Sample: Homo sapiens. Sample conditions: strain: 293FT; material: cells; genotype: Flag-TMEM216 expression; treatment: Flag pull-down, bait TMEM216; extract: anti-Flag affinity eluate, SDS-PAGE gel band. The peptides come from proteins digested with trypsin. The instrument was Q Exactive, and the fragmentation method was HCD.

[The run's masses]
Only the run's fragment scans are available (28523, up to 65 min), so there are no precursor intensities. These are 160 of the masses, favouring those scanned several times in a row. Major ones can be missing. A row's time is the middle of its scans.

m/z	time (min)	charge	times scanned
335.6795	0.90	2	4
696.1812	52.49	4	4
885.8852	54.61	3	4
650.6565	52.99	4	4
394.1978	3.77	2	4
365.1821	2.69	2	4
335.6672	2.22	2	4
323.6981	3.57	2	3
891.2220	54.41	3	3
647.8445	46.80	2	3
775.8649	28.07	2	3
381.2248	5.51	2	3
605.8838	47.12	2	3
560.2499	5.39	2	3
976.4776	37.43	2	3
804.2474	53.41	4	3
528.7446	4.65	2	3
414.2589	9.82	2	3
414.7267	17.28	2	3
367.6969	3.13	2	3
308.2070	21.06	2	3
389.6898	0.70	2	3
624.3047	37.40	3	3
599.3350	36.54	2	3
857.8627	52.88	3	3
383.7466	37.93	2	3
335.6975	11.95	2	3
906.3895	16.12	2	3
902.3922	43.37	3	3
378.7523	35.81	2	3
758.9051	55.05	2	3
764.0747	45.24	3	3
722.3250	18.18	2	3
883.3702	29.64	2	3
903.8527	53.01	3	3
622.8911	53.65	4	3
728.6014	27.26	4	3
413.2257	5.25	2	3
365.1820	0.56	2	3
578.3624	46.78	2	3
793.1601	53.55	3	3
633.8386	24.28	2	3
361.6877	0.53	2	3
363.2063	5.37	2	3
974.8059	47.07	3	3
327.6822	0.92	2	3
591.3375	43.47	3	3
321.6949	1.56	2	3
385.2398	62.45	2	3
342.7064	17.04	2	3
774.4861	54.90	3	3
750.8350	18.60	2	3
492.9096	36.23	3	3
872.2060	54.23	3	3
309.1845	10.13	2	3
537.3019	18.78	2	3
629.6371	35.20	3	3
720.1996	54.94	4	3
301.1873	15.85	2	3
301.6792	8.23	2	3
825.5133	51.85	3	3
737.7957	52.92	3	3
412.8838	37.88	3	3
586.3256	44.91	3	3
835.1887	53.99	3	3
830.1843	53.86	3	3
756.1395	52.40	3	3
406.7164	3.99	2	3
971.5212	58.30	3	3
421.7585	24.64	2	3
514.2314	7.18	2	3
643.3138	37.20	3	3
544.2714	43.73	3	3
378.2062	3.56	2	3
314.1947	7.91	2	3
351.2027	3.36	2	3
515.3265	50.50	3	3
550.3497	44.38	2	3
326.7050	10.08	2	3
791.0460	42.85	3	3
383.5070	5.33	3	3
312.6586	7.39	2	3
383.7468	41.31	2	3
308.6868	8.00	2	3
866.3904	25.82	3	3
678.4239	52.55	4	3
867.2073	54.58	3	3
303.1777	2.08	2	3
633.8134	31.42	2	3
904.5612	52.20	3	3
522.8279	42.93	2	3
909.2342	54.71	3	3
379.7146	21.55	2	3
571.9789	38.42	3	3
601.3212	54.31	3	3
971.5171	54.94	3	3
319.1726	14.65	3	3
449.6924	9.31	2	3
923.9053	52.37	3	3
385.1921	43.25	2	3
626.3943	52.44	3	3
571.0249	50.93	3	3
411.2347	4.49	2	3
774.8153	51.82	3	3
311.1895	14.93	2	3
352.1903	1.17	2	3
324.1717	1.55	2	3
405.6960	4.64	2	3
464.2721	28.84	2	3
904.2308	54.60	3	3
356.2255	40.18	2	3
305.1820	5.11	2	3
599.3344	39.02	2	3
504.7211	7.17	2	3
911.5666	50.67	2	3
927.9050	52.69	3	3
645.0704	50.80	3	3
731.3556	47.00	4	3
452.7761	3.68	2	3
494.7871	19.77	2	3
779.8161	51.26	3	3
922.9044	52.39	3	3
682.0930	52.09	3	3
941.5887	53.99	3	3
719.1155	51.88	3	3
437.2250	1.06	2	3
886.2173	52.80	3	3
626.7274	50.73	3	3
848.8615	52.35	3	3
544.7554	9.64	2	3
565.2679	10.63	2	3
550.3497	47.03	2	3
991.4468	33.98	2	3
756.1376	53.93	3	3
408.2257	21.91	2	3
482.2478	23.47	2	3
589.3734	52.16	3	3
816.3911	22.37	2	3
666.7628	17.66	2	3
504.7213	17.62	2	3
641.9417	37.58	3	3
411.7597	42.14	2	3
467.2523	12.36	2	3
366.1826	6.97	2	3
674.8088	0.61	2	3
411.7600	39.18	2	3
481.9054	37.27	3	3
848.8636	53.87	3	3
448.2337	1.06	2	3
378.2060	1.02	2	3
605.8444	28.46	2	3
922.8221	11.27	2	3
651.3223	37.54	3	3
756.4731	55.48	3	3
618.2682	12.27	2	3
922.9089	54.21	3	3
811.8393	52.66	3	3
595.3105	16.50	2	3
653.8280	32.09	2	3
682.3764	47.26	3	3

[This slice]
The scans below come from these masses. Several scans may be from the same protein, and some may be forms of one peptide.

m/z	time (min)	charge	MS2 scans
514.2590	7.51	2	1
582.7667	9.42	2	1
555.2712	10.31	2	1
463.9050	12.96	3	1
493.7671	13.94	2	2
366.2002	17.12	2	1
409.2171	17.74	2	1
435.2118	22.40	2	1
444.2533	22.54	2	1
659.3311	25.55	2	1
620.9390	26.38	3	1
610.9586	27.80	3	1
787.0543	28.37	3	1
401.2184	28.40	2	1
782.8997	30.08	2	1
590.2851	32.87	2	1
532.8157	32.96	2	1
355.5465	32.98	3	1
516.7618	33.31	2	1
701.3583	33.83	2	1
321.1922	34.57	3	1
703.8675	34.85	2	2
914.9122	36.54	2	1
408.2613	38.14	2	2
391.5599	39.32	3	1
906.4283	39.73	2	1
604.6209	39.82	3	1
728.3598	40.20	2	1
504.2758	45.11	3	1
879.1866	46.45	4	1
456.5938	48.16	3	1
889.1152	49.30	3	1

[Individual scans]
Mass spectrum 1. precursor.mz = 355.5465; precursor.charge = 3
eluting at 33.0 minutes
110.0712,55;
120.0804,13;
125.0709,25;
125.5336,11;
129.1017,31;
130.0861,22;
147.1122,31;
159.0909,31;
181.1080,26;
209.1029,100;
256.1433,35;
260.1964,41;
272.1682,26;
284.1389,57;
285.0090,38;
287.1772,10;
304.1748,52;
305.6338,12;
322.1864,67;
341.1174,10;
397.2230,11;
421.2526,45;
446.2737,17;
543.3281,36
Best hit: HALVTPWLK [0.99]
What each peak is: 209.1029: b2; 322.1864: b3; 284.1389: internal PW; 110.0712: imm. H; 304.1748: b3-H2O; 421.2526: b4; 260.1964: y2; 543.3281: y4; 256.1433: internal PW-CO; 159.0909: imm. W; 129.1017: y1-H2O; 147.1122: y1; 272.1682: y4(2+); 181.1080: a2; 130.0861: y1-NH3; 446.2737: y3; 397.2230: internal PWL

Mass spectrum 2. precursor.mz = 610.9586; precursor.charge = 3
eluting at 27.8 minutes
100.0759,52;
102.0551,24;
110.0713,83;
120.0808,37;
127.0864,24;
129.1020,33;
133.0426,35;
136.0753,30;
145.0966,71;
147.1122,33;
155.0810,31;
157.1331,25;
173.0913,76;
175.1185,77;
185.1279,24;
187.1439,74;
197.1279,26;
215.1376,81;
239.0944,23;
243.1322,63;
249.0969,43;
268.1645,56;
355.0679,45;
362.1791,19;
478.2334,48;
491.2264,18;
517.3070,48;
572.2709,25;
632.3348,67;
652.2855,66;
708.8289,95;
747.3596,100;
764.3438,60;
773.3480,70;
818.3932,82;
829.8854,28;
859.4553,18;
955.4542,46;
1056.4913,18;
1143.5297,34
Best hit: ATIELC[Carbamidomethyl]STHAN[Deamidated]DASALR [0.99]
What each peak is: 747.3596: y7; 708.8289: y13(2+); 110.0713: imm. H; 818.3932: y8; 215.1376: internal TI; 175.1185: y1; 173.0913: b2; 187.1439: internal TI-CO; 145.0966: a2; 773.3480: y14(2+); 632.3348: y6; 652.2855: y12(2+); 243.1322: internal IE; 764.3438: y14-H2O(2+); 268.1645: b3-H2O; 517.3070: y5; 478.2334: y9(2+); 955.4542: y9; 133.0426: imm. C(cam); 1143.5297: y11; 155.0810: b2-H2O; 829.8854: y15(2+); 197.1279: internal TI-H2O; 572.2709: y11(2+); 157.1331: internal AL-CO; 185.1279: internal AL; 102.0551: imm. E; 1056.4913: y10

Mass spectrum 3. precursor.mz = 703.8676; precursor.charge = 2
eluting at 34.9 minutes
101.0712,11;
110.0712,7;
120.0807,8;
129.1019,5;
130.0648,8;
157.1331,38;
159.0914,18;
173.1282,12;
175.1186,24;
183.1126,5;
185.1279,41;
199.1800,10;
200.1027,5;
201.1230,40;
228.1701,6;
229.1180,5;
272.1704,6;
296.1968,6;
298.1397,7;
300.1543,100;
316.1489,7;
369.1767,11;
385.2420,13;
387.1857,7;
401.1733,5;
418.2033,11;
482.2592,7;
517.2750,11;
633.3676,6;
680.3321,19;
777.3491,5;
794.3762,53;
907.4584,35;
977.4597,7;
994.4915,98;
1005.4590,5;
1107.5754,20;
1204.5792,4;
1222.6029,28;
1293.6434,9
Best hit: LADISINYVNER [0.99]
What each peak is: 300.1543: b3; 994.4915: y8; 794.3762: y6; 185.1279: b2; 201.1230: internal IS; 157.1331: a2; 907.4584: y7; 1222.6029: y10; 175.1186: y1; 1107.5754: y9; 680.3321: y5; 173.1282: internal IS-CO; 517.2750: y4; 418.2033: y3; 1293.6434: y11; 977.4597: y8-NH3; 387.1857: internal ADIS; 482.2592: b5-H2O; 298.1397: internal DIS-H2O; 316.1489: internal DIS; 777.3491: y6-NH3; 401.1733: y3-NH3; 229.1180: internal DI; 183.1126: internal IS-H2O

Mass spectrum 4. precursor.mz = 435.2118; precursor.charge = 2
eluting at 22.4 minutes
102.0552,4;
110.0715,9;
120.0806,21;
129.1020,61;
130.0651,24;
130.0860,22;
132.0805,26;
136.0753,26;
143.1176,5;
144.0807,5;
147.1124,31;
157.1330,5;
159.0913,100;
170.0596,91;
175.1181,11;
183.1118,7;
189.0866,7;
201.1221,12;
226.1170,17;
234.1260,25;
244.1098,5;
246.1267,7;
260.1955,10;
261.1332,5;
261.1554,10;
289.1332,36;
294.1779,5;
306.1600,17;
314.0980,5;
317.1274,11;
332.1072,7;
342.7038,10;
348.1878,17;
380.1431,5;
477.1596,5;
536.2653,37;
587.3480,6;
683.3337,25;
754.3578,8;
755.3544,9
Best hit: WFTSSNK [0.99]
What each peak is: 159.0913: imm. W; 129.1020: y1-H2O; 536.2653: y5; 147.1124: y1; 683.3337: y6; 130.0860: y1-NH3; 120.0806: imm. F; 348.1878: y3; 306.1600: a2; 261.1554: y2

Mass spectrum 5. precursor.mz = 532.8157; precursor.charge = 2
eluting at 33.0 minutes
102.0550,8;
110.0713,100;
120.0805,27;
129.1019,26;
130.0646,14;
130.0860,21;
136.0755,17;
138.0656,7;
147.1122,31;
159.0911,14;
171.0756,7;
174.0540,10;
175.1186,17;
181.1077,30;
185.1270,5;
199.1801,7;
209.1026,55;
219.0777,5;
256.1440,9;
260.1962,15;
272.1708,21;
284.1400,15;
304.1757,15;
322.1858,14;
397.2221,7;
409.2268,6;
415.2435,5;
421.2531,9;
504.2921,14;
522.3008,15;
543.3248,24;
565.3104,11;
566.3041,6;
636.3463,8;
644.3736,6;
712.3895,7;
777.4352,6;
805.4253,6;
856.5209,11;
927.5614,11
The same neutral mass as scan 1, in a different charge state and at about the same time. Shared peaks include scan 1's b2, b3, b4, y1, y2 and y4.
Best hit: HALVTPWLK [0.99]
What each peak is: 110.0713: imm. H; 209.1026: b2; 147.1122: y1; 181.1077: a2; 129.1019: y1-H2O; 543.3248: y4; 130.0860: y1-NH3; 284.1400: internal PW; 522.3008: b5; 260.1962: y2; 304.1757: b3-H2O; 504.2921: b5-H2O; 322.1858: b3; 159.0911: imm. W; 856.5209: y7; 927.5614: y8; 421.2531: b4; 256.1440: internal PW-CO; 397.2221: internal PWL; 644.3736: y5; 805.4253: b7; 777.4352: a7; 185.1270: internal AL

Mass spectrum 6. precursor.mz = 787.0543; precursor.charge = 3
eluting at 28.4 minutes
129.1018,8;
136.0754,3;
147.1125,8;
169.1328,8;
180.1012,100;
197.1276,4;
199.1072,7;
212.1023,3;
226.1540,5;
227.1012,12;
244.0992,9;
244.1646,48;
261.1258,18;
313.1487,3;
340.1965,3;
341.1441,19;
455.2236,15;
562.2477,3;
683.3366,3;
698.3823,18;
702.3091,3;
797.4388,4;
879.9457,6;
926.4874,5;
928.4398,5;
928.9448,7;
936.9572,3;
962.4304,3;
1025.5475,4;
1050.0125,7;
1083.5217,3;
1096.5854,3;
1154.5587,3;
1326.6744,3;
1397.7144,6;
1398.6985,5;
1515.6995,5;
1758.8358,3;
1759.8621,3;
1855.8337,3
Best hit: LM[Oxidation]PENPTYAETAVEVPNKDPK [0.99]
What each peak is: 180.1012: y3(2+); 244.1646: y2; 341.1441: internal PEN; 261.1258: b2; 698.3823: y6; 455.2236: internal PNKD; 227.1012: internal PE; 129.1018: y1-H2O; 147.1125: y1; 199.1072: internal PT; 1050.0125: y19(2+); 928.9448: y17-NH3(2+) isotope; 1397.7144: y13; 879.9457: y16(2+); 928.4398: y17-NH3(2+); 226.1540: y2-H2O; 926.4874: y8; 1025.5475: y9; 797.4388: y7; 197.1276: b2-CH4SO; 1326.6744: y12; 1096.5854: y10; 936.9572: y17(2+); 1758.8358: b16; 313.1487: internal NPT; 962.4304: b8; 1855.8337: b17-NH3; 212.1023: internal NP; 340.1965: internal PNK; 136.0754: imm. Y; 702.3091: internal PENPTY; 562.2477: internal PTYAE

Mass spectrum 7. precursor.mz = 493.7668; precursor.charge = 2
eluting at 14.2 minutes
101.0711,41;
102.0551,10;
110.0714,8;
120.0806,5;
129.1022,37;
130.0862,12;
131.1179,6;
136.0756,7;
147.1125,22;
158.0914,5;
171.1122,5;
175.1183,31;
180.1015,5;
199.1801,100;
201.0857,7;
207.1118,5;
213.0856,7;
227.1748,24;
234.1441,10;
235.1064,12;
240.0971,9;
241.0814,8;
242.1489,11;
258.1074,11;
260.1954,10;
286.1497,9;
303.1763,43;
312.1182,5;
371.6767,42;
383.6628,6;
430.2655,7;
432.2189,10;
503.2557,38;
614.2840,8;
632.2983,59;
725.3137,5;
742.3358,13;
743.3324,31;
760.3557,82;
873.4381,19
Best hit: LLQEAEQR [0.99]
What each peak is: 199.1801: a2; 760.3557: y6; 632.2983: y5; 303.1763: y2; 371.6767: y6-H2O(2+); 101.0711: imm. Q; 503.2557: y4; 743.3324: y6-NH3; 175.1183: y1; 227.1748: b2; 873.4381: y7; 242.1489: internal LQ; 258.1074: internal QE; 102.0551: imm. E; 432.2189: y3; 286.1497: y2-NH3; 240.0971: internal QE-H2O; 614.2840: y5-H2O; 201.0857: internal EA; 158.0914: y1-NH3

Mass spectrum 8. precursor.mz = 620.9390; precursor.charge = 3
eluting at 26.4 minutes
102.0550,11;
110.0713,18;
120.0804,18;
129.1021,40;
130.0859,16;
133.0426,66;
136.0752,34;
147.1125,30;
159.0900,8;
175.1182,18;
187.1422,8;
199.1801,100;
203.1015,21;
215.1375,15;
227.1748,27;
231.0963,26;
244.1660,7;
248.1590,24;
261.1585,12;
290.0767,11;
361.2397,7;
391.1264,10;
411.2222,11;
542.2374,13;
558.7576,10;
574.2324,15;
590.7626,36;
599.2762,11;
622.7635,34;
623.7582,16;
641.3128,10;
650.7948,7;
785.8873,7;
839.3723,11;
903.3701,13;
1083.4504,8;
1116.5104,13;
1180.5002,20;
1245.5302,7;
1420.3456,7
Best hit: LLTEC[Carbamidomethyl]PPM[Oxidation]M[Oxidation]DTEYTK [0.99]
What each peak is: 199.1801: a2; 133.0426: imm. C(cam); 129.1021: y1-H2O; 590.7626: y10-CH4SO(2+); 622.7635: y10(2+); 136.0752: imm. Y; 147.1125: y1; 227.1748: b2; 231.0963: internal TE; 248.1590: y2; 203.1015: internal TE-CO; 130.0859: y1-NH3; 215.1375: internal LT; 574.2324: y9(2+); 903.3701: y7; 542.2374: y9-CH4SO(2+); 411.2222: y3; 839.3723: y7-CH4SO; 599.2762: b5-H2O; 102.0550: imm. E; 391.1264: internal TEC[Carbamidomethyl]; 641.3128: y5; 187.1422: internal LT-CO

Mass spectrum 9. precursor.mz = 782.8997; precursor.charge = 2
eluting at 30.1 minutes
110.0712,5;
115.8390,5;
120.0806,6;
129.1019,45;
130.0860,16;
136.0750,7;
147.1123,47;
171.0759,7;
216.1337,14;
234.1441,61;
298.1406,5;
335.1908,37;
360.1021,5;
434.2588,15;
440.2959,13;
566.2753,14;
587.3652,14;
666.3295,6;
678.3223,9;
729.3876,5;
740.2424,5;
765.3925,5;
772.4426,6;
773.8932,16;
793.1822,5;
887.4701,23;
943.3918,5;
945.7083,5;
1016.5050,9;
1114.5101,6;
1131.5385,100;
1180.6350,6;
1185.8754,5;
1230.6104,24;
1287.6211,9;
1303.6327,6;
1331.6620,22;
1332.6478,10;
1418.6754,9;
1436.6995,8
Best hit: RIGIFGQDEDVTSK [0.99]
What each peak is: 1131.5385: b10; 234.1441: y2; 147.1123: y1; 129.1019: y1-H2O; 335.1908: y3; 1230.6104: b11; 887.4701: b8; 1331.6620: b12; 773.8932: precursor-H2O(2+); 130.0860: y1-NH3; 434.2588: y4; 216.1337: y2-H2O; 587.3652: b5; 566.2753: b10(2+); 440.2959: b4; 1016.5050: b9; 1418.6754: b13; 678.3223: y6; 666.3295: b12(2+); 1114.5101: b10-NH3; 120.0806: imm. F; 772.4426: b7; 360.1021: internal DED

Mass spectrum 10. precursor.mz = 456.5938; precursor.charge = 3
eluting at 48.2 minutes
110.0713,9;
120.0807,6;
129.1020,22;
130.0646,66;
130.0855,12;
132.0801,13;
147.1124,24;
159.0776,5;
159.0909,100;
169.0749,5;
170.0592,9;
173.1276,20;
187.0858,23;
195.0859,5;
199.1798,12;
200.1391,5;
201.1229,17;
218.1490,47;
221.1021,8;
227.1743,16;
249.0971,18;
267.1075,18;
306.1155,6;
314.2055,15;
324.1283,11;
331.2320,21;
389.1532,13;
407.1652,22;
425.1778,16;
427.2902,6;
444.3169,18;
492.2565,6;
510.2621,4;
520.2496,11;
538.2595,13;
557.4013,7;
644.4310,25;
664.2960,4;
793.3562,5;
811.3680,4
Best hit: EHGTLWSLIIAK [0.99]
What each peak is: 159.0909: imm. W; 218.1490: y2; 644.4310: y6; 147.1124: y1; 129.1020: y1-H2O; 407.1652: b4-H2O; 331.2320: y3; 249.0971: b2-H2O; 444.3169: y4; 267.1075: b2; 201.1229: y2-NH3; 425.1778: b4; 227.1743: internal LI; 314.2055: y3-NH3; 538.2595: b5; 130.0855: y1-NH3; 199.1798: internal LI-CO; 324.1283: b3; 520.2496: b5-H2O; 110.0713: imm. H; 557.4013: y5; 427.2902: y4-NH3; 306.1155: b3-H2O; 200.1391: y2-H2O; 195.0859: internal HG; 159.0776: internal GT; 793.3562: b7-H2O; 510.2621: b9-H2O(2+); 811.3680: b7

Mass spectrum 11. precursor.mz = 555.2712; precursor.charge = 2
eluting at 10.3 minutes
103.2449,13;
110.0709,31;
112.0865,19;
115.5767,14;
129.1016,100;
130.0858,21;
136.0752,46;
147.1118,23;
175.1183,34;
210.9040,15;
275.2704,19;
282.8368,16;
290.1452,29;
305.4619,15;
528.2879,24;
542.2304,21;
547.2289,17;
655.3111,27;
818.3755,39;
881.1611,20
Best hit: KYYLHDDR [0.99]
What each peak is: 136.0752: imm. Y; 818.3755: y6; 175.1183: y1; 110.0709: imm. H; 290.1452: y2; 655.3111: y5; 542.2304: y4; 112.0865: imm. R-NH3

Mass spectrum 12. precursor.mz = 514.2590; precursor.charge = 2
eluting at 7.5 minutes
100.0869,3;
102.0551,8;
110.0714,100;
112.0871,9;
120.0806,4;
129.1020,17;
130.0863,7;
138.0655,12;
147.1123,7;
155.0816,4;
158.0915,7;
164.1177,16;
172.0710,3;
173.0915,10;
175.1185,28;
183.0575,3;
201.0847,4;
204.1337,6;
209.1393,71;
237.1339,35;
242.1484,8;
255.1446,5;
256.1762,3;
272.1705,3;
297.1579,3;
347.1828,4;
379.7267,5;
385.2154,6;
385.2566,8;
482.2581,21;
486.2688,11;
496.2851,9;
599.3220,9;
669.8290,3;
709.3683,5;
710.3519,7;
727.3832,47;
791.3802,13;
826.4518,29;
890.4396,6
Best hit: HVQNNLM[Oxidation]R [0.90]
What each peak is: 110.0714: imm. H; 209.1393: a2; 727.3832: y6-CH4SO; 237.1339: b2; 826.4518: y7-CH4SO; 175.1185: y1; 482.2581: precursor-CH4SO(2+); 791.3802: y6; 599.3220: y5-CH4SO; 112.0871: imm. R-NH3; 158.0915: y1-NH3; 890.4396: y7; 347.1828: b3-H2O

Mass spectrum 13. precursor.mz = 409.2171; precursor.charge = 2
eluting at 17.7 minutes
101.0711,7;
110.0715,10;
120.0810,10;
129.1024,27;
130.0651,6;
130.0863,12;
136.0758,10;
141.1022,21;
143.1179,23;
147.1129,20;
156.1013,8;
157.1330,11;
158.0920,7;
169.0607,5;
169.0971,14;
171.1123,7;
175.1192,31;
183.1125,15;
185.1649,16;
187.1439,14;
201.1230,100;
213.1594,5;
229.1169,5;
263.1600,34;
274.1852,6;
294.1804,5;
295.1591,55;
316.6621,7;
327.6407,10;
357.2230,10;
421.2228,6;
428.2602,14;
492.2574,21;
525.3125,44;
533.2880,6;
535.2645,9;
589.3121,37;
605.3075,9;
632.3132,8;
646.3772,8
Best hit: DLPAM[Oxidation]VR [0.99]
What each peak is: 201.1230: a2; 295.1591: y5(2+); 525.3125: y5-CH4SO; 589.3121: y5; 263.1600: y5-CH4SO(2+); 175.1192: y1; 492.2574: y4; 428.2602: y4-CH4SO; 357.2230: y3-CH4SO; 158.0920: y1-NH3; 274.1852: y2; 421.2228: y3; 229.1169: b2

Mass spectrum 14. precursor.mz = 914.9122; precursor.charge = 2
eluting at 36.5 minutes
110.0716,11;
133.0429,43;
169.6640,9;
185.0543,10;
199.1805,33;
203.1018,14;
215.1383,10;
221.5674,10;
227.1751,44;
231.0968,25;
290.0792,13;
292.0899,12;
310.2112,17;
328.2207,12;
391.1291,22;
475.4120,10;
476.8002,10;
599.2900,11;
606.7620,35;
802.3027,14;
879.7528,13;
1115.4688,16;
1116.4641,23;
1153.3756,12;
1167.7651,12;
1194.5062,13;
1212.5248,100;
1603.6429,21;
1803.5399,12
Best hit: LLTEC[Carbamidomethyl]PPMMDTEYTK [0.90]
What each peak is: 1212.5248: y10; 227.1751: b2; 133.0429: imm. C(cam); 606.7620: y10(2+); 199.1805: a2; 231.0968: internal TE; 391.1291: internal TEC[Carbamidomethyl]; 310.2112: b3-H2O; 1115.4688: y9; 203.1018: internal TE-CO; 1194.5062: y10-H2O; 290.0792: internal EC[Carbamidomethyl]; 328.2207: b3; 599.2900: b5-H2O; 215.1383: internal LT

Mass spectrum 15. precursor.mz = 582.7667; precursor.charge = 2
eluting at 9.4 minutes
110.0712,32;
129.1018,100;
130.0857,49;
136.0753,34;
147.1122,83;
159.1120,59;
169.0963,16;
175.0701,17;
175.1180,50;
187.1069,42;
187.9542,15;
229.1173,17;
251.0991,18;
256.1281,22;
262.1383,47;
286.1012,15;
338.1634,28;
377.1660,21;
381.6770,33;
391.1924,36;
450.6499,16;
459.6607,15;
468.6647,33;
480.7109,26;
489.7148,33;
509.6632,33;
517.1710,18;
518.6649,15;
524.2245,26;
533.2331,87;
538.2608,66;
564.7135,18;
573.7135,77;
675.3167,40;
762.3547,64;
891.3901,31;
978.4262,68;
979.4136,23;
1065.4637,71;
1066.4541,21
Best hit: VSSESHFSER [0.99]
What each peak is: 533.2331: y9(2+); 1065.4637: y9; 978.4262: y8; 538.2608: y4; 762.3547: y6; 159.1120: a2; 175.1180: y1; 187.1069: b2; 675.3167: y5; 391.1924: y3; 489.7148: y8(2+); 381.6770: y6(2+); 110.0712: imm. H; 891.3901: y7; 338.1634: y5(2+); 524.2245: y9-H2O(2+); 480.7109: y8-H2O(2+); 256.1281: b3-H2O; 175.0701: internal SS; 169.0963: b2-H2O

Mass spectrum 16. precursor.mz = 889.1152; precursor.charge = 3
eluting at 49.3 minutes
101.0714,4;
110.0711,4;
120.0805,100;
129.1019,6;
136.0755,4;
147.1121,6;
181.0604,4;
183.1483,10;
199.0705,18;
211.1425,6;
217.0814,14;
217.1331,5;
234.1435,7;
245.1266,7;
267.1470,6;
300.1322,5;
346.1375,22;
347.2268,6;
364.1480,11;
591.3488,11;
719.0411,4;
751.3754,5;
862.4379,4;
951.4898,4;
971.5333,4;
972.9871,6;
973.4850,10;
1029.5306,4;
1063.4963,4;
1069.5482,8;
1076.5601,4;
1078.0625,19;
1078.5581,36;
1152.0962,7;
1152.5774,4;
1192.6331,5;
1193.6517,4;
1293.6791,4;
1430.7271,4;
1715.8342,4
Best hit: ESFFPLTEGNLHTIQSLC[Carbamidomethyl]PFLSK [0.99]
What each peak is: 120.0805: imm. F; 1078.5581: y19(2+) isotope; 346.1375: b3-H2O; 1078.0625: y19(2+); 199.0705: b2-H2O; 217.0814: b2; 364.1480: b3; 591.3488: y5; 183.1483: internal PL-CO; 973.4850: y17(2+) isotope; 1069.5482: y19-NH3(2+); 234.1435: y2; 245.1266: internal FP; 211.1425: internal PL; 972.9871: y17(2+); 147.1121: y1; 347.2268: y3; 129.1019: y1-H2O; 751.3754: y6; 217.1331: internal FP-CO; 1192.6331: y10; 1293.6791: y11; 951.4898: y8; 110.0711: imm. H; 1029.5306: y18(2+); 101.0714: imm. Q; 1430.7271: y12

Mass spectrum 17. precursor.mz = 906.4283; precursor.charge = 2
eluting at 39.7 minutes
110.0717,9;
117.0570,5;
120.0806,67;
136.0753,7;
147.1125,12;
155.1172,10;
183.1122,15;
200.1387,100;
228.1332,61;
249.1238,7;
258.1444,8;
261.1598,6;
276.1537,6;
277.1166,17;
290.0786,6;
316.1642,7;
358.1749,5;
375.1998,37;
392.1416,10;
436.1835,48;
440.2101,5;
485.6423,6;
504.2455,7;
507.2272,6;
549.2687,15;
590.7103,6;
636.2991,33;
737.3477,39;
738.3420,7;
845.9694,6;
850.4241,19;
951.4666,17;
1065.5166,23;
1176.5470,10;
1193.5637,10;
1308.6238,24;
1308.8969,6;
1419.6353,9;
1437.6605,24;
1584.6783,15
Best hit: NLFEDQNTLTSIC[Carbamidomethyl]EK [0.99]
What each peak is: 200.1387: a2; 120.0806: imm. F; 228.1332: b2; 436.1835: y3; 737.3477: y6; 375.1998: b3; 636.2991: y5; 1308.6238: y11; 1437.6605: y12; 1065.5166: y9; 850.4241: y7; 951.4666: y8; 277.1166: internal FE; 549.2687: y4; 147.1125: y1; 1193.5637: y10; 392.1416: internal FED; 1176.5470: b10; 1419.6353: y12-H2O; 258.1444: y2-H2O; 504.2455: b4; 249.1238: internal FE-CO; 261.1598: internal LF; 290.0786: internal C[Carbamidomethyl]E; 276.1537: y2; 358.1749: b3-NH3

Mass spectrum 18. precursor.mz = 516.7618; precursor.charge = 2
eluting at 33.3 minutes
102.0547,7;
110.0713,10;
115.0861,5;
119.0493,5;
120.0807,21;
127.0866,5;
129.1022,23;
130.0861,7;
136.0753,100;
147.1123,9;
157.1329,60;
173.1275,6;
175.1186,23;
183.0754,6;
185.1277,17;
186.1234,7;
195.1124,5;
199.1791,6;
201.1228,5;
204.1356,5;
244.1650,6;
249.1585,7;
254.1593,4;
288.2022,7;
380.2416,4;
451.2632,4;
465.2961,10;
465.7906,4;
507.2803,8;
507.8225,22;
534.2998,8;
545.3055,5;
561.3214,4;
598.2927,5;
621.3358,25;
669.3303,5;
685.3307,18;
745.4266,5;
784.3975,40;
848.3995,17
Best hit: ALYSM[Oxidation]YLR [0.99]
What each peak is: 136.0753: imm. Y; 157.1329: a2; 784.3975: y6-CH4SO; 621.3358: y5-CH4SO; 175.1186: y1; 685.3307: y5; 185.1277: b2; 848.3995: y6; 534.2998: y4-CH4SO; 288.2022: y2; 598.2927: y4; 451.2632: y3

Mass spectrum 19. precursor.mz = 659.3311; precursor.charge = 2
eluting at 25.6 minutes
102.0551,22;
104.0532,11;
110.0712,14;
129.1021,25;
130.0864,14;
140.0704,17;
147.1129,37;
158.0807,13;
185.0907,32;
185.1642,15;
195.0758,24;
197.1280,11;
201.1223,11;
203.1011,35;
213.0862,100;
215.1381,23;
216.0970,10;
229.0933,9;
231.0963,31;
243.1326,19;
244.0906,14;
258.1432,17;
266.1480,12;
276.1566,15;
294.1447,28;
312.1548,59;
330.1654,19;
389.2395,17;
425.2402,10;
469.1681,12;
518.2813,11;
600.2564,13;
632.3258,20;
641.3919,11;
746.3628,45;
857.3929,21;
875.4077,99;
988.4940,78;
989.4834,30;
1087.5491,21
Best hit: ETVLENNELEK [0.99]
What each peak is: 213.0862: b2-H2O; 875.4077: y7; 988.4940: y8; 312.1548: b3-H2O; 746.3628: y6; 147.1129: y1; 203.1011: a2; 231.0963: b2; 129.1021: y1-H2O; 215.1381: internal LE-CO; 102.0551: a1; 857.3929: y7-H2O; 1087.5491: y9; 632.3258: y5; 330.1654: b3; 243.1326: internal LE; 258.1432: y2-H2O; 389.2395: y3; 276.1566: y2; 130.0864: y1-NH3; 244.0906: internal EN; 518.2813: y4; 201.1223: internal TV; 216.0970: internal EN-CO; 425.2402: b4-H2O; 229.0933: internal NN

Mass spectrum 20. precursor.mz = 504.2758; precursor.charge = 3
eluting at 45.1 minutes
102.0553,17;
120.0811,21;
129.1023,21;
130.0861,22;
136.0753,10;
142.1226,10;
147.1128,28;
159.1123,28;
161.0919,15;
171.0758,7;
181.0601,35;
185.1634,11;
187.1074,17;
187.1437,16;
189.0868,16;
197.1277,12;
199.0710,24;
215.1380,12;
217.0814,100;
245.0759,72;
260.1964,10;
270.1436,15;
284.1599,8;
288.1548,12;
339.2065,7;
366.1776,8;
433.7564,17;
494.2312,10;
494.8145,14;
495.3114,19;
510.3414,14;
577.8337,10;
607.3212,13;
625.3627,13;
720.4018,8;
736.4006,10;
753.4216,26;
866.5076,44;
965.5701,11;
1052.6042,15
Best hit: DEITSVLQDHLIK [0.99]
What each peak is: 217.0814: a2; 245.0759: b2; 866.5076: y7; 147.1128: y1; 159.1123: internal SV-CO; 753.4216: y6; 130.0861: y1-NH3; 129.1023: y1-H2O; 433.7564: y7(2+); 102.0553: imm. E; 187.1074: internal SV; 187.1437: y3(2+); 189.0868: internal TS; 161.0919: internal TS-CO; 270.1436: internal TSV-H2O; 1052.6042: y9; 510.3414: y4; 625.3627: y5; 288.1548: internal TSV; 197.1277: internal IT-H2O; 215.1380: internal IT; 965.5701: y8; 260.1964: y2; 494.2312: internal LQDH; 736.4006: y6-NH3; 366.1776: internal DHL; 171.0758: internal TS-H2O

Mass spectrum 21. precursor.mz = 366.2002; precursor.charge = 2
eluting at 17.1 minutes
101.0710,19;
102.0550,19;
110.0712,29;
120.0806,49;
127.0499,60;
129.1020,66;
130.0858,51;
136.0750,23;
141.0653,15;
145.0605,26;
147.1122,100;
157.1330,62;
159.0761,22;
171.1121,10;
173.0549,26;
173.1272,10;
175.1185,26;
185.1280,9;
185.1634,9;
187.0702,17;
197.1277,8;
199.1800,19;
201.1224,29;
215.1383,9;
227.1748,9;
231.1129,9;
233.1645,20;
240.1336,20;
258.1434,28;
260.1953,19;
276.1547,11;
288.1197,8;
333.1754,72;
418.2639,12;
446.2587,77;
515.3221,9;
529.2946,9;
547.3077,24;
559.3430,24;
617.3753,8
Best hit: GDILGEK [0.99]
What each peak is: 147.1122: y1; 446.2587: y4; 333.1754: y3; 129.1020: y1-H2O; 130.0858: y1-NH3; 258.1434: a3; 145.0605: a2; 173.0549: b2; 559.3430: y5; 102.0550: imm. E; 276.1547: y2

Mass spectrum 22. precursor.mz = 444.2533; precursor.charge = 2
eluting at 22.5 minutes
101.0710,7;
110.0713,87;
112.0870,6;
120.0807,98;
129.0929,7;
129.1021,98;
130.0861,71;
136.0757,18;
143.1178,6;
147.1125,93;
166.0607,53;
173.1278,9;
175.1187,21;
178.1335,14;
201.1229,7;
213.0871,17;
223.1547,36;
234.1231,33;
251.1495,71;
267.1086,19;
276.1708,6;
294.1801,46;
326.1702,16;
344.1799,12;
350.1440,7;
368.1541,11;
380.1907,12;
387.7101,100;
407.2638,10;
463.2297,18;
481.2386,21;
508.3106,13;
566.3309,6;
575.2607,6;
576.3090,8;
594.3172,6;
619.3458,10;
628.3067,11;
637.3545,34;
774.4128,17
Best hit: LHETLFK [0.99]
What each peak is: 387.7101: y6(2+); 129.1021: y1-H2O; 120.0807: imm. F; 147.1125: y1; 110.0713: imm. H; 130.0861: y1-NH3; 251.1495: b2; 294.1801: y2; 223.1547: a2; 637.3545: y5; 481.2386: b4; 267.1086: internal HE; 463.2297: b4-H2O; 774.4128: y6; 326.1702: internal ETL-H2O; 508.3106: y4; 380.1907: b3; 344.1799: internal ETL; 368.1541: internal HET; 407.2638: y3; 619.3458: y5-H2O; 576.3090: b5-H2O; 350.1440: internal HET-H2O; 276.1708: y2-H2O; 594.3172: b5; 566.3309: a5

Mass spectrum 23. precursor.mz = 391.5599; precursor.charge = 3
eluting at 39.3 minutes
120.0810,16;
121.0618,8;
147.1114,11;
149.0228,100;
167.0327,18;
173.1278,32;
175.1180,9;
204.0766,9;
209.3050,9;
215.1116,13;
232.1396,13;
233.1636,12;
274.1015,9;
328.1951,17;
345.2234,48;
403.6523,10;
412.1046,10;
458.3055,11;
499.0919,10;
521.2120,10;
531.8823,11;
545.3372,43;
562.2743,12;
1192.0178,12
Best hit: QLSDAISIIGR [0.99]
What each peak is: 345.2234: y3; 545.3372: y5; 328.1951: y3-NH3; 215.1116: y2-NH3; 232.1396: y2; 458.3055: y4; 175.1180: y1; 274.1015: internal SDA

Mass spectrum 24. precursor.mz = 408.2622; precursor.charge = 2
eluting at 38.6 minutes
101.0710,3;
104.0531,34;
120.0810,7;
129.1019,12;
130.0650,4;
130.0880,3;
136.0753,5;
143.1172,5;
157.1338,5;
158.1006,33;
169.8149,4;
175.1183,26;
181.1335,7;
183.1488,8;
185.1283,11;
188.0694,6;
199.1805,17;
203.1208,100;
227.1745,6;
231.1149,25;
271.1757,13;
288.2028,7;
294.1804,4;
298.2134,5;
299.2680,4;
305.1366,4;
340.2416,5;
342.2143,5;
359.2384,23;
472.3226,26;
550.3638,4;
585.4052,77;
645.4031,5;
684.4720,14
Best hit: MVLIALR [0.99]
What each peak is: 203.1208: a2; 585.4052: y5; 104.0531: imm. M; 472.3226: y4; 175.1183: y1; 231.1149: b2; 359.2384: y3; 199.1805: internal LI-CO; 684.4720: y6; 271.1757: y2-NH3; 185.1283: internal IA; 288.2028: y2; 227.1745: internal LI; 298.2134: internal LIA; 342.2143: y3-NH3; 157.1338: internal IA-CO

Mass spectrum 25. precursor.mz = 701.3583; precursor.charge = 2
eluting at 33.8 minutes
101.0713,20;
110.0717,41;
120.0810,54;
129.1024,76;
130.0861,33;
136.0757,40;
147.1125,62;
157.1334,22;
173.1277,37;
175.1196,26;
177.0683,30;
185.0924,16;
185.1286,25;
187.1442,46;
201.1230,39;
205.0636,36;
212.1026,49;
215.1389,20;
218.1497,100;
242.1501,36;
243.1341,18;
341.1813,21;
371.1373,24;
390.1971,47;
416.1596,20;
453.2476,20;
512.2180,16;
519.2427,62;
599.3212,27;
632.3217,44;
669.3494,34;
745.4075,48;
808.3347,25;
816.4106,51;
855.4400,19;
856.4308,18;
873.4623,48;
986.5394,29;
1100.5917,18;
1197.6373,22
Best hit: M[Oxidation]GPNLQLIEGDAK [0.99]
What each peak is: 218.1497: y2; 129.1024: y1-H2O; 519.2427: y5; 147.1125: y1; 212.1026: internal PN; 873.4623: y8; 745.4075: y7; 390.1971: y4; 632.3217: y6; 201.1230: y2-NH3; 205.0636: b2; 242.1501: internal LQ; 130.0861: y1-NH3; 177.0683: a2; 986.5394: y9; 599.3212: y11(2+); 1197.6373: y11; 453.2476: internal PNLQ; 101.0713: imm. Q; 416.1596: b4; 215.1389: internal IE-CO; 243.1341: internal IE; 1100.5917: y10; 856.4308: y8-NH3; 512.2180: b5-NH3

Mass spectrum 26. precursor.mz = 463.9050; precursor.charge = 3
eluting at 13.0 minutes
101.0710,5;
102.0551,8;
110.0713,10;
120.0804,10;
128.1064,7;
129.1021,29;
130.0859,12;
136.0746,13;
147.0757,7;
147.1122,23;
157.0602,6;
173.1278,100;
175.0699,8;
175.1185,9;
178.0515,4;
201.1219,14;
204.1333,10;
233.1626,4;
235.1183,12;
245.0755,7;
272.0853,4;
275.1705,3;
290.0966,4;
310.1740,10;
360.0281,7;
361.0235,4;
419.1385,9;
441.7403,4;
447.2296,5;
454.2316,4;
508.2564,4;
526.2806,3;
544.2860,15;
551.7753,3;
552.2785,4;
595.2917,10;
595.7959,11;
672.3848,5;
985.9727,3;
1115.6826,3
Best hit: SISSDEVKPHYK [0.99]
What each peak is: 173.1278: a2; 129.1021: y1-H2O; 147.1122: y1; 544.2860: y4; 201.1219: b2; 136.0746: imm. Y; 130.0859: y1-NH3; 235.1183: internal PH; 595.7959: y10(2+) isotope; 595.2917: y10(2+); 110.0713: imm. H; 310.1740: y2; 419.1385: internal SSDE; 102.0551: imm. E; 175.0699: internal SS; 245.0755: internal DE; 147.0757: y2-NH3(2+); 157.0602: internal SS-H2O; 672.3848: y5; 447.2296: y3; 441.7403: y7-H2O(2+); 272.0853: internal SSD-H2O; 290.0966: internal SSD; 552.2785: y9(2+) isotope; 508.2564: y8(2+); 551.7753: y9(2+)

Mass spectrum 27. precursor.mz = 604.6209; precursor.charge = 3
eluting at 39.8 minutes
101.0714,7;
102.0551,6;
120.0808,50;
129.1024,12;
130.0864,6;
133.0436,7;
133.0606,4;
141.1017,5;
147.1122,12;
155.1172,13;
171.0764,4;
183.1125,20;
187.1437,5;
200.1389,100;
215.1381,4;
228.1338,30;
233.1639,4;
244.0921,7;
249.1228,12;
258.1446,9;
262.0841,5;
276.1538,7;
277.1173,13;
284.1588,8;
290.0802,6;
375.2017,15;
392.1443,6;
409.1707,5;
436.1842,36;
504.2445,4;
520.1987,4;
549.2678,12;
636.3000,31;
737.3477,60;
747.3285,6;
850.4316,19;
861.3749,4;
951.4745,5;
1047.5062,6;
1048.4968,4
The same neutral mass as scan 17, at another charge and at about the same time. Shared peaks include that scan's y1, y2, y3, y4, y5, y6, y7 and y8.
Best hit: NLFEDQNTLTSIC[Carbamidomethyl]EK [0.99]
What each peak is: 200.1389: a2; 737.3477: y6; 120.0808: imm. F; 436.1842: y3; 636.3000: y5; 228.1338: b2; 850.4316: y7; 375.2017: b3; 277.1173: internal FE; 129.1024: y1-H2O; 147.1122: y1; 549.2678: y4; 249.1228: internal FE-CO; 258.1446: y2-H2O; 133.0436: imm. C(cam); 276.1538: y2; 101.0714: imm. Q; 244.0921: internal DQ; 747.3285: b6; 130.0864: y1-NH3; 290.0802: internal C[Carbamidomethyl]E; 1047.5062: y9-H2O; 392.1443: internal FED; 102.0551: imm. E; 187.1437: internal TL-CO; 262.0841: internal C[Carbamidomethyl]E-CO; 951.4745: y8; 520.1987: internal FEDQ; 215.1381: internal TL; 861.3749: b7; 1048.4968: y9-NH3; 504.2445: b4

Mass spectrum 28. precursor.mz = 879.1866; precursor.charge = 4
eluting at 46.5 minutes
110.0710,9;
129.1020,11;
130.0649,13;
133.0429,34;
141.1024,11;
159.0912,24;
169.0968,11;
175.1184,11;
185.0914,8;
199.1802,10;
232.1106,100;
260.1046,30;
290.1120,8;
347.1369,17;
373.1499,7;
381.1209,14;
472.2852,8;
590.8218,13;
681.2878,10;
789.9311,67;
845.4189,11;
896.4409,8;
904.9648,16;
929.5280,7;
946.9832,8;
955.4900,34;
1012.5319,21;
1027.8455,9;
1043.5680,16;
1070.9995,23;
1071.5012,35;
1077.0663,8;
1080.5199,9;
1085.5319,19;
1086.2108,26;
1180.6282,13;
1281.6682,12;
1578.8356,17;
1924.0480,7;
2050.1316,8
Best hit: C[Carbamidomethyl]VSSEGEKIEGWELTTEPSLTHNSSGLLSPLR [0.90]
What each peak is: 232.1106: a2; 789.9311: y15(2+); 955.4900: y18(2+); 133.0429: a1; 260.1046: b2; 159.0912: imm. W; 1085.5319: y30(3+); 1578.8356: y15; 347.1369: b3; 1043.5680: y10; 904.9648: y17(2+); 590.8218: y11(2+); 1180.6282: y11; 1281.6682: y12; 175.1184: y1; 110.0710: imm. H; 896.4409: y17-NH3(2+); 185.0914: internal PS; 472.2852: y4; 946.9832: y18-NH3(2+); 929.5280: y9

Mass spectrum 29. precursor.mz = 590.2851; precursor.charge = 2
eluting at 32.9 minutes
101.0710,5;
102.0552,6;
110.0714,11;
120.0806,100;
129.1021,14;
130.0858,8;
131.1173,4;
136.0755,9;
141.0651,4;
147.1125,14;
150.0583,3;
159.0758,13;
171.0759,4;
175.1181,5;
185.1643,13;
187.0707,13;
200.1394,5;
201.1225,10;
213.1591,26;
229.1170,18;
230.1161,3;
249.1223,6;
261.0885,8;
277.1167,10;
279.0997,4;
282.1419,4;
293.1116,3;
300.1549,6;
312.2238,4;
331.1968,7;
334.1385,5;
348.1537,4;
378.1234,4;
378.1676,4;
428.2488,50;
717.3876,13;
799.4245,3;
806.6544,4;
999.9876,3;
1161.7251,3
Best hit: DAFEAAFPPSK [0.99]
What each peak is: 120.0806: imm. F; 428.2488: y4; 147.1125: y1; 129.1021: y1-H2O; 187.0707: b2; 159.0758: a2; 717.3876: y7; 277.1167: internal FE; 130.0858: y1-NH3; 331.1968: y3; 249.1223: internal FE-CO; 102.0552: imm. E; 334.1385: b3; 348.1537: internal AFE; 282.1419: internal PPS

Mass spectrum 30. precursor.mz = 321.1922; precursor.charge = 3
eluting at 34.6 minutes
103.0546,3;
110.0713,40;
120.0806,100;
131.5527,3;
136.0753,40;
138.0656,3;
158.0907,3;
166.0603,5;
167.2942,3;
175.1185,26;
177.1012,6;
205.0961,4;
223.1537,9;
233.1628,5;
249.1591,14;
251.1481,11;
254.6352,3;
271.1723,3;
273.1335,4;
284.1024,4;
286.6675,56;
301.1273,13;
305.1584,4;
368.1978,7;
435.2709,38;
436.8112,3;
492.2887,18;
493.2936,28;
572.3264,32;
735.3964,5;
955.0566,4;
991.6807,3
Best hit: LLYHLFR [0.95]
What each peak is: 120.0806: imm. F; 286.6675: y4(2+); 110.0713: imm. H; 136.0753: imm. Y; 435.2709: y3; 572.3264: y4; 175.1185: y1; 301.1273: internal YH; 251.1481: internal HL; 223.1537: internal HL-CO; 368.1978: y5(2+); 735.3964: y5; 273.1335: internal YH-CO; 305.1584: y2-NH3; 158.0907: y1-NH3

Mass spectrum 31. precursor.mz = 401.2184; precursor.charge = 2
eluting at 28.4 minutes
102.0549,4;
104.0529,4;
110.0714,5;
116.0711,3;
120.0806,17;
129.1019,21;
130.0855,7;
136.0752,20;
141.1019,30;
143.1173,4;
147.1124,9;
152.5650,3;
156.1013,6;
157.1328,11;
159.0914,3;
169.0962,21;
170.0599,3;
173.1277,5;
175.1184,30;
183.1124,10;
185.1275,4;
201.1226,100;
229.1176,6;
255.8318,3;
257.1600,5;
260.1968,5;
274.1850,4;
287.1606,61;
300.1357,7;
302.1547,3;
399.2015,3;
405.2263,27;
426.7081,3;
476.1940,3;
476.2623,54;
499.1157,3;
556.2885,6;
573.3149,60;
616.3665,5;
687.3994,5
Relative to scan 13, the neutral mass is about 16.00 Da lighter. Shared peaks include that scan's b2, y1 and y2. Moved by the same mass, divided by the ion's charge: scan 13's y3 to 405.2263, y4 to 476.2623, y5 to 573.3149, y5(2+) to 287.1606.
Best hit: DLPAMVR [0.99]
What each peak is: 201.1226: a2; 287.1606: y5(2+); 573.3149: y5; 476.2623: y4; 141.1019: internal PA-CO; 175.1184: y1; 405.2263: y3; 169.0962: internal PA; 300.1357: internal PAM; 229.1176: b2; 556.2885: y5-NH3; 257.1600: y2-NH3; 104.0529: imm. M; 274.1850: y2; 399.2015: internal PAMV

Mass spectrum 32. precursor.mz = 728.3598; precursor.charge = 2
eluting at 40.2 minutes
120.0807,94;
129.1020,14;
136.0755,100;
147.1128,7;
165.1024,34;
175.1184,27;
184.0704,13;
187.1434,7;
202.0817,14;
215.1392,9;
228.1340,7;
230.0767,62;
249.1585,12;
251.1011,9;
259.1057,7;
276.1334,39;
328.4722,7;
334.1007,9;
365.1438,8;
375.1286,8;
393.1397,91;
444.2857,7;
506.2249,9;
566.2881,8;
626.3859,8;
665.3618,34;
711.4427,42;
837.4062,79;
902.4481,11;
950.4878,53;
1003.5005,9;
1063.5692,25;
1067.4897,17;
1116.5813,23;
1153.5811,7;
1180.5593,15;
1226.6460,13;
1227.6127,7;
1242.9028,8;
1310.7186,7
Best hit: NDYLIGDVYVER [0.99]
What each peak is: 136.0755: imm. Y; 393.1397: b3; 837.4062: y7; 230.0767: b2; 950.4878: y8; 665.3618: y5; 175.1184: y1; 1063.5692: y9; 202.0817: a2; 1226.6460: y10; 506.2249: b4; 375.1286: b3-H2O; 365.1438: a3; 566.2881: y4

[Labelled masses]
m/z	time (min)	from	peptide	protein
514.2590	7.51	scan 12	HVQNNLM[Oxidation]R	COG4
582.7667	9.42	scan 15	VSSESHFSER	LTN1
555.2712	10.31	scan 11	KYYLHDDR	THRAP3
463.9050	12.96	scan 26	SISSDEVKPHYK	LTN1
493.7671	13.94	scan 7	LLQEAEQR	COG4
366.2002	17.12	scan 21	GDILGEK	LTN1
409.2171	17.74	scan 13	DLPAM[Oxidation]VR	LTN1
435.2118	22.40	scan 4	WFTSSNK	LTN1
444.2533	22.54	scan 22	LHETLFK	LTN1
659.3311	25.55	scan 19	ETVLENNELEK	LTN1
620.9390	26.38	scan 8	LLTEC[Carbamidomethyl]PPM[Oxidation]M[Oxidation]DTEYTK	CSE1L
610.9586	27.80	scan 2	ATIELC[Carbamidomethyl]STHAN[Deamidated]DASALR	CSE1L
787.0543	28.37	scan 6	LM[Oxidation]PENPTYAETAVEVPNKDPK	LTN1
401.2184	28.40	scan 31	DLPAMVR	LTN1
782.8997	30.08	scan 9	RIGIFGQDEDVTSK	ATP2A2
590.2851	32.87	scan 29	DAFEAAFPPSK	LTN1
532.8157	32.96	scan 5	HALVTPWLK	LTN1
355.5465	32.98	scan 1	HALVTPWLK	LTN1
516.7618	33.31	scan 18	ALYSM[Oxidation]YLR	LTN1
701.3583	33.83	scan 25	M[Oxidation]GPNLQLIEGDAK	COG4
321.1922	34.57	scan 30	LLYHLFR	LTN1
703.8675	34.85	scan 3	LADISINYVNER	LTN1
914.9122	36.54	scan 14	LLTEC[Carbamidomethyl]PPMMDTEYTK	CSE1L
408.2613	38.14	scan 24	MVLIALR	LTN1
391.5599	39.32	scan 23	QLSDAISIIGR	CSE1L
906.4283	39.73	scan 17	NLFEDQNTLTSIC[Carbamidomethyl]EK	CSE1L
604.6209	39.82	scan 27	NLFEDQNTLTSIC[Carbamidomethyl]EK	CSE1L
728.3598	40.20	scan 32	NDYLIGDVYVER	LTN1
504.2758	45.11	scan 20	DEITSVLQDHLIK	LTN1
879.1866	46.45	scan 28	C[Carbamidomethyl]VSSEGEKIEGWELTTEPSLTHNSSGLLSPLR	LTN1
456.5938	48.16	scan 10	EHGTLWSLIIAK	LTN1
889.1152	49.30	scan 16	ESFFPLTEGNLHTIQSLC[Carbamidomethyl]PFLSK	LTN1

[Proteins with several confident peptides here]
- Scans 1, 3, 4, 5, 6, 10, 13, 15, 16, 18, 19, 20, 21, 22, 24, 26, 28, 29, 30, 31 and 32: 19 peptides of E3 ubiquitin-protein ligase listerin (LTN1, O94822). These scans cover residues 168-178, 188-200, 555-586, 597-608, 729-744, 761-770, 784-795, 800-806, 1007-1013, 1015-1025, 1083-1094, 1100-1111, 1114-1136, 1497-1504, 1512-1539, 1574-1580 and 1749-1755 of its 1766 residues.
- Scans 2, 8, 14, 17, 23 and 27: 4 peptides of Exportin-2 (CSE1L, P55060). These scans cover residues 110-120, 190-206, 332-346 and 849-863 of its 971 residues.
- Scans 7, 12 and 25: 3 peptides of Conserved oligomeric Golgi complex subunit 4 (COG4, Q9H9E3). These scans cover residues 80-92, 187-194 and 333-340 of its 785 residues.